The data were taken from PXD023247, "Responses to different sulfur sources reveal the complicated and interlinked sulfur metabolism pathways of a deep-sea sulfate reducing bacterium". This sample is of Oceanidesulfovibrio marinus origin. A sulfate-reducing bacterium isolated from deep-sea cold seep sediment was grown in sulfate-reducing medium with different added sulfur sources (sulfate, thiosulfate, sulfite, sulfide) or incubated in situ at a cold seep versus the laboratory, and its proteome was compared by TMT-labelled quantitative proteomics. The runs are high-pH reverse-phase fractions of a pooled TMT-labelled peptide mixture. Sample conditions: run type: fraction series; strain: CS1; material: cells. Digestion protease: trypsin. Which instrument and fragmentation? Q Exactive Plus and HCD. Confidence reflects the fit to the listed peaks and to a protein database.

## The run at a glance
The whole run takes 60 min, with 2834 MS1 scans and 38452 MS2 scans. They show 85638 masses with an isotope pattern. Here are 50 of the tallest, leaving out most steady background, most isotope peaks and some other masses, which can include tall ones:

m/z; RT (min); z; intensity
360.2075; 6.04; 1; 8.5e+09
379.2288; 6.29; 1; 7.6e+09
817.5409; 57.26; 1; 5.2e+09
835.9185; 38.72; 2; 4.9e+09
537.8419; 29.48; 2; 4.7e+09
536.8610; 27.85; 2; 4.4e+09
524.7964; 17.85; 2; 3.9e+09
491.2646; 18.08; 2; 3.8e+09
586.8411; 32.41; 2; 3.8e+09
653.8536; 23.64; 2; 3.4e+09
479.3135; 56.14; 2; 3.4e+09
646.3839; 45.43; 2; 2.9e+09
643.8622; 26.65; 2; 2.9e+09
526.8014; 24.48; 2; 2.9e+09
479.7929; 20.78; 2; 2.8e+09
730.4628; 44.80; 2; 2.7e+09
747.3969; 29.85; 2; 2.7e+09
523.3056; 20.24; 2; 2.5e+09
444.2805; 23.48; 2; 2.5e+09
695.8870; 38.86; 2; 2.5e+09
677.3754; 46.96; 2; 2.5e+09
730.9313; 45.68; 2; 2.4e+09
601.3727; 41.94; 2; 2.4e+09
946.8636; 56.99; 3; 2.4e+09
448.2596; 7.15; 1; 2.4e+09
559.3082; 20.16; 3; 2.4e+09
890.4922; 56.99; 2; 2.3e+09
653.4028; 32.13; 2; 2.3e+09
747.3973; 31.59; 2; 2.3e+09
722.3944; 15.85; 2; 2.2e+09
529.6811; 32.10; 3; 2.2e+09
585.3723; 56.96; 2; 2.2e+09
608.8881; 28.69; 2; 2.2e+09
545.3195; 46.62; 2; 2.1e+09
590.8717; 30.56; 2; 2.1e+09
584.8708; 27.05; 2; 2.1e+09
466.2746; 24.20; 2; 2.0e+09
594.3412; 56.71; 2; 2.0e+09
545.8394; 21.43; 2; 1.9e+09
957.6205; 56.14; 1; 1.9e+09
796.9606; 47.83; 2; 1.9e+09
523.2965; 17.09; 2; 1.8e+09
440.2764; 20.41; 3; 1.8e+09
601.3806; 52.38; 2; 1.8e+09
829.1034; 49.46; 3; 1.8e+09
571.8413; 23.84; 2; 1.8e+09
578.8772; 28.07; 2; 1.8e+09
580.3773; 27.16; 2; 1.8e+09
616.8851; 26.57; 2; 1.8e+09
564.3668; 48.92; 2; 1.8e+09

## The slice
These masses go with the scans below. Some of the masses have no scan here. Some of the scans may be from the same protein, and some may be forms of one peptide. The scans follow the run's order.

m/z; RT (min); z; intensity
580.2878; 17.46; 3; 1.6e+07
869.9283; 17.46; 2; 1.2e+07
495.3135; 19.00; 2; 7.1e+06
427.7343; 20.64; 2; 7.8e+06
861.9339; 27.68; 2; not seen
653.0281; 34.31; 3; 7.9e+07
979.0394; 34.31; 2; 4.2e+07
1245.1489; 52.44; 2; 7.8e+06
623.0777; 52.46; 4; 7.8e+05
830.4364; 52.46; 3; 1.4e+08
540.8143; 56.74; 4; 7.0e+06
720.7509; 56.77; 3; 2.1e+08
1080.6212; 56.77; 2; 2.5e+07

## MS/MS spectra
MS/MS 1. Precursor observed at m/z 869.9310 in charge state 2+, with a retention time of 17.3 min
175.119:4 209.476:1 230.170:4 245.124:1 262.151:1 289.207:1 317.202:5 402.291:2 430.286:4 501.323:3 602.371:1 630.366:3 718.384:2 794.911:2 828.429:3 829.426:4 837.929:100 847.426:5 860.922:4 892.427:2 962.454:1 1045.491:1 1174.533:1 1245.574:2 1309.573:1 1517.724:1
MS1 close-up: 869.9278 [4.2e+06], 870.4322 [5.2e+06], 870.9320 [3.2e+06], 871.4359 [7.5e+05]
Likeliest peptide: [+229.1629]-SIAEM[+15.9949]DEASQAVSR
Assignment confidence: very strong, 99%
Could also be: nothing close
Source protein: HAMP domain-containing protein (E8L03_19785, A0ABX6NLB8)
Fragment ions: y1 = 175.119, y2 = 262.151, y7 = 718.384, y8 = 847.426, y9 = 962.454, y12 = 1309.573, b1 = 317.202, b2 = 430.286, b3 = 501.323, b4 = 630.366, b6 = 892.427, y2-NH3 = 245.124, y10-CH4SO = 1045.491, y11-CH4SO = 1174.533, y12-CH4SO = 1245.574, b6-CH4SO = 828.429, a1 = 289.207, a2 = 402.291, a4 = 602.371, precursor-CH4SO++ = 837.929, precursor-H2O++ = 860.922, tag ion = 230.170

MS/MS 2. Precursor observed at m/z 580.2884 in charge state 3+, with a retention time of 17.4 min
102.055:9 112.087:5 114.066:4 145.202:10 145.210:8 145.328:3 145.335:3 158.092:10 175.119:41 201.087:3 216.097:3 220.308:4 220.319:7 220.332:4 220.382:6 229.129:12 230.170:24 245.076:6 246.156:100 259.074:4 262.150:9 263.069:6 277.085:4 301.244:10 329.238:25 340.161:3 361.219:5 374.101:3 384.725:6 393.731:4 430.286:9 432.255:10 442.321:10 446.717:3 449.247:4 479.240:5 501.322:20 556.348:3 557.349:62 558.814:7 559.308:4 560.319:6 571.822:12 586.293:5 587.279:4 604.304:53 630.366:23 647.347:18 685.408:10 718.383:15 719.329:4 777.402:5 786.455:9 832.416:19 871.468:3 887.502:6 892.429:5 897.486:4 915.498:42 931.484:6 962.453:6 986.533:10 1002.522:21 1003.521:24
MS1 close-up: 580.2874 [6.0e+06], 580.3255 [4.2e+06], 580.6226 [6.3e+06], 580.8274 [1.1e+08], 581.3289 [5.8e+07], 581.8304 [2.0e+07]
The same neutral mass as scan 1, in a different charge state and at about the same time. Shared peaks include that scan's b2, b3, b4, b6, y1, y2, y7 and y9.
Likeliest peptide: [+229.1629]-SIAEM[+15.9949]DEASQAVSR
Assignment confidence: very strong, 99%
Could also be: nothing close
Source protein: HAMP domain-containing protein (E8L03_19785, A0ABX6NLB8)
Fragment ions: y1 = 175.119, y2 = 262.150, y3 = 361.219, y4 = 432.255, y5 = 560.319, y6 = 647.347, y7 = 718.383, y9 = 962.453, b2 = 430.286, b3 = 501.322, b4 = 630.366, b5 = 777.402, b6 = 892.429, y1-NH3 = 158.092, E immonium = 102.055, R-NH3 immonium = 112.087, tag ion = 230.170
Apparently also in the isolation window: [+229.1629]-VLDQTEAR (2+), giving y2 = 246.156, b2 = 442.321, b3 = 557.349, y5 = 604.304, b4 = 685.408, y6 = 719.329, b5 = 786.455, y7 = 832.416, b6 = 915.498, b7 = 986.533

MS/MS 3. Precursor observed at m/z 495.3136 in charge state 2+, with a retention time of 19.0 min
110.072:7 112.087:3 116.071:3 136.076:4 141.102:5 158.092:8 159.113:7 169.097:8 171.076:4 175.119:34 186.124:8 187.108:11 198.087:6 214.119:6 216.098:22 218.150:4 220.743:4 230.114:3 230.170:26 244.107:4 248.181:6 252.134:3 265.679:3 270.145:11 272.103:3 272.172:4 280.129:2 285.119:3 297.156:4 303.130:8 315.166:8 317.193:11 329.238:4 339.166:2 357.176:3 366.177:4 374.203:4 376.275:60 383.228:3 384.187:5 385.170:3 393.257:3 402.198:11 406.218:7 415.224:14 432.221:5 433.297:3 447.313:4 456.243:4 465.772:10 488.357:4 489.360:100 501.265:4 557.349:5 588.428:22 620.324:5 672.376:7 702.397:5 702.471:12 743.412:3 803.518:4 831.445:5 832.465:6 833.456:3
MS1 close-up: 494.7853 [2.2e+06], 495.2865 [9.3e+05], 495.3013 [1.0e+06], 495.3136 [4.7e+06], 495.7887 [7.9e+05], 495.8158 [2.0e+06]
Likeliest peptide: VSTNVLK[+229.1629]
Assignment confidence: very strong, 98%
Could also be: nothing close
Source protein: HAMP domain-containing protein (E8L03_19785, A0ABX6NLB8)
Fragment ions: y1 = 376.275, y2 = 489.360, y3 = 588.428, y4 = 702.471, y5 = 803.518, b2 = 187.108, b4 = 402.198, b5 = 501.265, y5-H2O++ = 393.257, b2-H2O = 169.097, b3-H2O = 270.145, b4-H2O = 384.187, b4-NH3 = 385.170, a2 = 159.113, a4 = 374.203, int. NV-CO = 186.124, int. TN-H2O = 198.087, int. NV = 214.119, int. TN = 216.098, int. STN-H2O = 285.119, int. TNV-H2O = 297.156, int. STN = 303.130, int. TNV = 315.166, tag ion = 230.170

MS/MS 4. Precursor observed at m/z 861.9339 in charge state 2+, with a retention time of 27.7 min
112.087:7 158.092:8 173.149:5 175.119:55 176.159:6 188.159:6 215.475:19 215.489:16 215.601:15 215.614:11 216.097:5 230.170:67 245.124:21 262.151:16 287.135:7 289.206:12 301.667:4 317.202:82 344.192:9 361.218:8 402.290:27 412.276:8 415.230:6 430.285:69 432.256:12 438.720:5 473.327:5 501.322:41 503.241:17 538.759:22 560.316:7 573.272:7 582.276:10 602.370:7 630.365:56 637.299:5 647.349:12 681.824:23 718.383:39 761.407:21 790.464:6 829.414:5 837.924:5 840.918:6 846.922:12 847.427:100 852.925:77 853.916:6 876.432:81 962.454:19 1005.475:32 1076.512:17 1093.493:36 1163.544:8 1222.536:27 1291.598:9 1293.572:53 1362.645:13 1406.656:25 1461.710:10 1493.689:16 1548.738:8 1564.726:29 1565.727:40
Against scan 2, this peptide measures about 15.99 Da lighter. Shared peaks include scan 2's y1, y2, y3, y4, y5, y6, y7 and y9. Moved by the same mass: scan 2's b5 to 761.407, b6 to 876.432.
Likeliest peptide: [+229.1629]-SIAEMDEASQAVSR
Assignment confidence: very strong, 99%
Could also be: nothing close
Source protein: HAMP domain-containing protein (E8L03_19785, A0ABX6NLB8)
Fragment ions: y1 = 175.119, y2 = 262.151, y3 = 361.218, y4 = 432.256, y5 = 560.316, y6 = 647.349, y7 = 718.383, y8 = 847.427, y9 = 962.454, y10 = 1093.493, y11 = 1222.536, y12 = 1293.572, y13 = 1406.656, b1 = 317.202, b2 = 430.285, b3 = 501.322, b4 = 630.365, b5 = 761.407, b6 = 876.432, b7 = 1005.475, b8 = 1076.512, b9 = 1163.544, b10 = 1291.598, b11 = 1362.645, b12 = 1461.710, b13 = 1548.738, y1-NH3 = 158.092, y2-NH3 = 245.124, y3-NH3 = 344.192, y4-NH3 = 415.230, y8-H2O = 829.414, b2-H2O = 412.276, a1 = 289.206, a2 = 402.290, a3 = 473.327, a4 = 602.370, precursor-H2O++ = 852.925, int. SQ = 216.097, int. ASQ = 287.135, R-NH3 immonium = 112.087, tag ion = 230.170

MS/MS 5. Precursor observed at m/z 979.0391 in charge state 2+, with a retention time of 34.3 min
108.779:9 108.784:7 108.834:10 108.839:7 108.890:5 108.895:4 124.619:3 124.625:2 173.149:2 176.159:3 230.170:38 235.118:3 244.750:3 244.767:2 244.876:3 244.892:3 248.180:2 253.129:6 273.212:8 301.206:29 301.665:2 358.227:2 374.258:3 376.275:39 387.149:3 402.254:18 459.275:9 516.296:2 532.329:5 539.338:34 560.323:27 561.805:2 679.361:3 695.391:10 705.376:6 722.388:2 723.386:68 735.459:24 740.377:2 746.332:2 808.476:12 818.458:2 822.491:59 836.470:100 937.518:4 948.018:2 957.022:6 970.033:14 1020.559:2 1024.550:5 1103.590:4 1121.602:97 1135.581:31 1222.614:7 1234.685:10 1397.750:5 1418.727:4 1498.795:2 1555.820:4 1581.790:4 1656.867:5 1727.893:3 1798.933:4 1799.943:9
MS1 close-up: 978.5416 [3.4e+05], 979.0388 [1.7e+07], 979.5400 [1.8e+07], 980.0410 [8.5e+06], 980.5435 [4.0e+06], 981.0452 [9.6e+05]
Likeliest peptide: [+229.1629]-ATGTYIPSDSPVYK[+229.1629]
Assignment confidence: very strong, 99%
Could also be: nothing close
Source protein: HAMP domain-containing protein (E8L03_19785, A0ABX6NLB8)
Fragment ions: y1 = 376.275, y2 = 539.338, y4 = 735.459, y5 = 822.491, y6 = 937.518, y7 = 1024.550, y8 = 1121.602, y9 = 1234.685, y10 = 1397.750, y11 = 1498.795, y12 = 1555.820, y13 = 1656.867, b1 = 301.206, b2 = 402.254, b3 = 459.275, b4 = 560.323, b5 = 723.386, b6 = 836.470, b8 = 1020.559, b9 = 1135.581, b10 = 1222.614, b12 = 1418.727, b13 = 1581.790, y8-H2O = 1103.590, b5-H2O = 705.376, b6-H2O = 818.458, a1 = 273.212, a2 = 374.258, a4 = 532.329, a5 = 695.391, a6 = 808.476, precursor-H2O++ = 970.033, int. PSDS = 387.149, tag ion = 230.170

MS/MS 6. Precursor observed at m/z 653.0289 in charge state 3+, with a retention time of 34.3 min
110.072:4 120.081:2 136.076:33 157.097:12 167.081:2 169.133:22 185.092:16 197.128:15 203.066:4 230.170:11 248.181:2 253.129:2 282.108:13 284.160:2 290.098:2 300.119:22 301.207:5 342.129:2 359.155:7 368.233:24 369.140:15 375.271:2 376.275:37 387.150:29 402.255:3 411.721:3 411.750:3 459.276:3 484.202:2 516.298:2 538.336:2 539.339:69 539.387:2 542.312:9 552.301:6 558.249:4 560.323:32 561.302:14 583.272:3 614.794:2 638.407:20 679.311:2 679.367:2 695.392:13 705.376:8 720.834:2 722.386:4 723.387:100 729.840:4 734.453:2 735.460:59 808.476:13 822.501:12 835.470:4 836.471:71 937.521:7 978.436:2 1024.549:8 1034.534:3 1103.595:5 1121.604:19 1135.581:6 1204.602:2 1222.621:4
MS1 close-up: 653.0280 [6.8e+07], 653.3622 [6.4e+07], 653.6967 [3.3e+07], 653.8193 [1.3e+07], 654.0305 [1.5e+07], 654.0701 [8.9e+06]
The same neutral mass as scan 5, in a different charge state and at about the same time. Shared peaks include scan 5's b9, b10, y1, y2, y4, y6, y7 and y8.
Likeliest peptide: [+229.1629]-ATGTYIPSDSPVYK[+229.1629]
Assignment confidence: very strong, 99%
Could also be: nothing close
Source protein: HAMP domain-containing protein (E8L03_19785, A0ABX6NLB8)
Fragment ions: y1 = 376.275, y2 = 539.339, y3 = 638.407, y4 = 735.460, y4++ = 368.233, y5++ = 411.750, y6 = 937.521, y7 = 1024.549, y8 = 1121.604, y8++ = 561.302, b1 = 301.207, b2 = 402.255, b3 = 459.276, b4 = 560.323, b5 = 723.387, b6 = 836.471, b9 = 1135.581, b10 = 1222.621, y8-H2O = 1103.595, y8-H2O++ = 552.301, b4-H2O = 542.312, b5-H2O = 705.376, b10-H2O = 1204.602, a5 = 695.392, a6 = 808.476, int. PS-CO = 157.097, int. PS-H2O = 167.081, int. PV-CO = 169.133, int. PS = 185.092, int. PV = 197.128, int. SD = 203.066, int. PSD-H2O = 282.108, int. SPV = 284.160, int. SDS = 290.098, int. PSD = 300.119, int. PSDS = 387.150, int. PSDSP = 484.202, int. PSDSPV = 583.272, Y immonium = 136.076, tag ion = 230.170

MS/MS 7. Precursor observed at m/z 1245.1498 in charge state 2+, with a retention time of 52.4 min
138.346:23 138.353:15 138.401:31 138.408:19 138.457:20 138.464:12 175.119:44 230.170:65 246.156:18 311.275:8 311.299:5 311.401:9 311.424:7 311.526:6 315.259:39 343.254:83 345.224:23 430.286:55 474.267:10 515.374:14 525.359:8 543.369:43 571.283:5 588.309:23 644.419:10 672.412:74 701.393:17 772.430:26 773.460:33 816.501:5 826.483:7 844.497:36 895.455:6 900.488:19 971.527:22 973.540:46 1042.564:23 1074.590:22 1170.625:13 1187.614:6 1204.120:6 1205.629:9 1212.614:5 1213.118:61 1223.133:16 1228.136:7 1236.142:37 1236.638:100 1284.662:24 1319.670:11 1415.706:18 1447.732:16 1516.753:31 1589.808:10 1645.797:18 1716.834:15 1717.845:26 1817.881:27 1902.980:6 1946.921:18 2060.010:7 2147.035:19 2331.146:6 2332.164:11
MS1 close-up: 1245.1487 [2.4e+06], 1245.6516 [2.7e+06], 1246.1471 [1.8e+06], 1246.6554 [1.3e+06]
Likeliest peptide: [+229.1629]-ISIETAETMNQAAQALNEVAR
Assignment confidence: very strong, 99%
Could also be: nothing close
Source protein: HAMP domain-containing protein (E8L03_19785, A0ABX6NLB8)
Fragment ions: y1 = 175.119, y2 = 246.156, y3 = 345.224, y4 = 474.267, y5 = 588.309, y6 = 701.393, y7 = 772.430, y8 = 900.488, y9 = 971.527, y10 = 1042.564, y11 = 1170.625, y12 = 1284.662, y13 = 1415.706, y14 = 1516.753, y15 = 1645.797, y16 = 1716.834, y17 = 1817.881, y18 = 1946.921, y19 = 2060.010, y20 = 2147.035, b1 = 343.254, b2 = 430.286, b3 = 543.369, b4 = 672.412, b5 = 773.460, b6 = 844.497, b7 = 973.540, b8 = 1074.590, b9 = 1205.629, b10 = 1319.670, b11 = 1447.732, b13 = 1589.808, y5-NH3 = 571.283, b3-H2O = 525.359, b6-H2O = 826.483, b9-H2O = 1187.614, a1 = 315.259, a3 = 515.374, a4 = 644.419, a6 = 816.501, precursor-H2O++ = 1236.142, precursor-NH3++ = 1236.638, tag ion = 230.170, y16 isotope = 1717.845

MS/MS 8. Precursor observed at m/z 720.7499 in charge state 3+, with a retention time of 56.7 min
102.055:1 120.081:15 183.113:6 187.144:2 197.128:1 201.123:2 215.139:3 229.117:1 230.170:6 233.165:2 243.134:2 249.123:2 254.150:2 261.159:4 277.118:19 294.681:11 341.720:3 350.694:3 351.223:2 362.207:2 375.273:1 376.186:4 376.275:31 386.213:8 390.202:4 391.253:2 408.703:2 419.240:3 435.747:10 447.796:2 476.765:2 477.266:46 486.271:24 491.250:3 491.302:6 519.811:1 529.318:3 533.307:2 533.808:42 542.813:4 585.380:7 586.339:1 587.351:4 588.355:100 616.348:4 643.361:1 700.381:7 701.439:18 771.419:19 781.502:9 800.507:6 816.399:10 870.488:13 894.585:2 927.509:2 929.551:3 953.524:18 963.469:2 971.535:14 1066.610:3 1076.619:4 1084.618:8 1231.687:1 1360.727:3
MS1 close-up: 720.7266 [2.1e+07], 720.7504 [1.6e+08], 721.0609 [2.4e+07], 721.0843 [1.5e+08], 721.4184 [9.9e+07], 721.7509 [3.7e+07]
Likeliest peptide: [+229.1629]-DLAGGGAVTIFEVLPDK[+229.1629]
Assignment confidence: very strong, 99%
Could also be: nothing close
Source protein: HAMP domain-containing protein (E8L03_19785, A0ABX6NLB8)
Fragment ions: y1 = 376.275, y2 = 491.302, y3 = 588.355, y3++ = 294.681, y4 = 701.439, y4++ = 351.223, y5 = 800.507, y6 = 929.551, y7 = 1076.619, b3 = 529.318, b4 = 586.339, b5 = 643.361, b6 = 700.381, b7 = 771.419, b8 = 870.488, b9 = 971.535, b10 = 1084.618, b11 = 1231.687, b12 = 1360.727, b9-H2O = 953.524, b10-H2O = 1066.610, int. VT-H2O = 183.113, int. TI-CO = 187.144, int. TI-H2O = 197.128, int. VT = 201.123, int. TI = 215.139, int. EV = 229.117, int. IF-CO = 233.165, int. FE-CO = 249.123, int. IF = 261.159, int. FE = 277.118, int. TIF = 362.207, int. FEV = 376.186, int. IFE = 390.202, int. TIFE = 491.250, E immonium = 102.055, F immonium = 120.081, tag ion = 230.170
Apparently also in the isolation window: [+229.1629]-ELLPVLESSFPNGEPFR (3+), giving y3 = 419.240, b3 = 585.380, b5 = 781.502, y7 = 816.399, b6 = 894.585, y8 = 963.469

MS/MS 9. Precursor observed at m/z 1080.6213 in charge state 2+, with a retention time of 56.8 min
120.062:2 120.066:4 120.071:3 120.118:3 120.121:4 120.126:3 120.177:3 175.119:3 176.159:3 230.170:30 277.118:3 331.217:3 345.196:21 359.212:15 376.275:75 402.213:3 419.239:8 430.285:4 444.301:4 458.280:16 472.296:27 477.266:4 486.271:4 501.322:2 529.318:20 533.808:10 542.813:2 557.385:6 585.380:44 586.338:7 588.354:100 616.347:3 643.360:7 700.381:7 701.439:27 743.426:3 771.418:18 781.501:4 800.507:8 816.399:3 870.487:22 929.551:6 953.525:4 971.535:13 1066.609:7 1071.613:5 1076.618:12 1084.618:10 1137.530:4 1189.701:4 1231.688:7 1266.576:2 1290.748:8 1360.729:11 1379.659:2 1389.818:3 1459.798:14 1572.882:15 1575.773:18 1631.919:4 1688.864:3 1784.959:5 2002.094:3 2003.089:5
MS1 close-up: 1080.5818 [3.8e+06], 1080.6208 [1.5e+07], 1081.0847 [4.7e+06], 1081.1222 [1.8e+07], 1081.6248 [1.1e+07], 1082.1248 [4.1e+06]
The same neutral mass as scan 8, in a different charge state and at about the same time. The peaks in common include that scan's b11, b12, y1, y3, y4, y5, y6 and y7.
Likeliest peptide: [+229.1629]-DLAGGGAVTIFEVLPDK[+229.1629]
Assignment confidence: very strong, 99%
Could also be: nothing close
Source protein: HAMP domain-containing protein (E8L03_19785, A0ABX6NLB8)
Fragment ions: y1 = 376.275, y3 = 588.354, y4 = 701.439, y5 = 800.507, y6 = 929.551, y7 = 1076.618, y8 = 1189.701, y9 = 1290.748, y10 = 1389.818, y14 = 1631.919, b1 = 345.196, b2 = 458.280, b3 = 529.318, b4 = 586.338, b5 = 643.360, b6 = 700.381, b7 = 771.418, b8 = 870.487, b9 = 971.535, b10 = 1084.618, b11 = 1231.688, b12 = 1360.729, b13 = 1459.798, b14 = 1572.882, b16 = 1784.959, b9-H2O = 953.525, b10-H2O = 1066.609, a2 = 430.285, a3 = 501.322, a7 = 743.426, precursor-H2O++ = 1071.613, int. FE = 277.118, tag ion = 230.170
Apparently also in the isolation window: [+229.1629]-ELLPVLESSFPNGEPFR (2+), giving y1 = 175.119, y3 = 419.239, b2 = 472.296, b3 = 585.380, b5 = 781.501, y7 = 816.399, y10 = 1137.530, y11 = 1266.576, y12 = 1379.659, y14 = 1575.773, y15 = 1688.864

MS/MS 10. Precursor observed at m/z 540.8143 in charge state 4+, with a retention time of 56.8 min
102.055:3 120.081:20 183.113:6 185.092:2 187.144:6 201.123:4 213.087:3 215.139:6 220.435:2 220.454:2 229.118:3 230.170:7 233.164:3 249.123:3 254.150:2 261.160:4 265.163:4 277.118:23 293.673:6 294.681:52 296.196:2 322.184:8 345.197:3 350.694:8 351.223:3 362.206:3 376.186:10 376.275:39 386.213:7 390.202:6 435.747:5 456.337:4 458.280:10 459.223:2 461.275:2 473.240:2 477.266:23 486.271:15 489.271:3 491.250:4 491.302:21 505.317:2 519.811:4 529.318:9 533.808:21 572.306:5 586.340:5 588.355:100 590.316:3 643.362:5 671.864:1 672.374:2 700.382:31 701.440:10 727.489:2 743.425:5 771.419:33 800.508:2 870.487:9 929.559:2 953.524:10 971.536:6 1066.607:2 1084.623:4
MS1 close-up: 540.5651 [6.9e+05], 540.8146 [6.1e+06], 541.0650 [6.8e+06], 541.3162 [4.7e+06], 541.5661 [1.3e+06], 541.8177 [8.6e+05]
The same neutral mass as scan 9, in a different charge state and at about the same time. Shared peaks include that scan's b7, b8, b9, b10, y1, y3, y4 and y5.
Likeliest peptide: [+229.1629]-DLAGGGAVTIFEVLPDK[+229.1629]
Assignment confidence: very strong, 99%
Could also be: nothing close
Source protein: HAMP domain-containing protein (E8L03_19785, A0ABX6NLB8)
Fragment ions: y1 = 376.275, y2 = 491.302, y3 = 588.355, y3++ = 294.681, y4 = 701.440, y4++ = 351.223, y5 = 800.508, b1 = 345.197, b2 = 458.280, b3 = 529.318, b4 = 586.340, b5 = 643.362, b6 = 700.382, b7 = 771.419, b8 = 870.487, b9 = 971.536, b10 = 1084.623, b9-H2O = 953.524, b10-H2O = 1066.607, a7 = 743.425, int. VT-H2O = 183.113, int. PD-CO = 185.092, int. TI-CO = 187.144, int. VT = 201.123, int. PD = 213.087, int. TI = 215.139, int. EV = 229.118, int. IF-CO = 233.164, int. FE-CO = 249.123, int. IF = 261.160, int. FE = 277.118, int. TIF = 362.206, int. FEV = 376.186, int. IFE = 390.202, int. VTIF = 461.275, int. IFEV = 489.271, int. TIFE = 491.250, E immonium = 102.055, F immonium = 120.081, tag ion = 230.170

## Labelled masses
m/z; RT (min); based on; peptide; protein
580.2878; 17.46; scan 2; [+229.1629]-SIAEM[+15.9949]DEASQAVSR; HAMP domain-containing protein (A0ABX6NLB8)
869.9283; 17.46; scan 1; [+229.1629]-SIAEM[+15.9949]DEASQAVSR; HAMP domain-containing protein (A0ABX6NLB8)
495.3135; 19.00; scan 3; VSTNVLK[+229.1629]; HAMP domain-containing protein (A0ABX6NLB8)
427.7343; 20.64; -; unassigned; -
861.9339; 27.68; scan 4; [+229.1629]-SIAEMDEASQAVSR; HAMP domain-containing protein (A0ABX6NLB8)
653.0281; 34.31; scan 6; [+229.1629]-ATGTYIPSDSPVYK[+229.1629]; HAMP domain-containing protein (A0ABX6NLB8)
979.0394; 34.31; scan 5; [+229.1629]-ATGTYIPSDSPVYK[+229.1629]; HAMP domain-containing protein (A0ABX6NLB8)
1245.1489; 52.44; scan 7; [+229.1629]-ISIETAETMNQAAQALNEVAR; HAMP domain-containing protein (A0ABX6NLB8)
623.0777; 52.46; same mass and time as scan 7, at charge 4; [+229.1629]-ISIETAETMNQAAQALNEVAR; HAMP domain-containing protein (A0ABX6NLB8)
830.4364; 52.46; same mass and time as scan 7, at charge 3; [+229.1629]-ISIETAETMNQAAQALNEVAR; HAMP domain-containing protein (A0ABX6NLB8)
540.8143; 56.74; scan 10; [+229.1629]-DLAGGGAVTIFEVLPDK[+229.1629]; HAMP domain-containing protein (A0ABX6NLB8)
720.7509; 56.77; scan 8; [+229.1629]-DLAGGGAVTIFEVLPDK[+229.1629]; HAMP domain-containing protein (A0ABX6NLB8)
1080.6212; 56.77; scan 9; [+229.1629]-DLAGGGAVTIFEVLPDK[+229.1629]; HAMP domain-containing protein (A0ABX6NLB8)

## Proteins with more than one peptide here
- Scans 1, 2, 3, 4, 5, 6, 7, 8, 9 and 10: 5 peptides of HAMP domain-containing protein (E8L03_19785, A0ABX6NLB8). These scans cover residues 132-148, 152-158, 164-177, 617-630 and 683-703 of its 717 residues.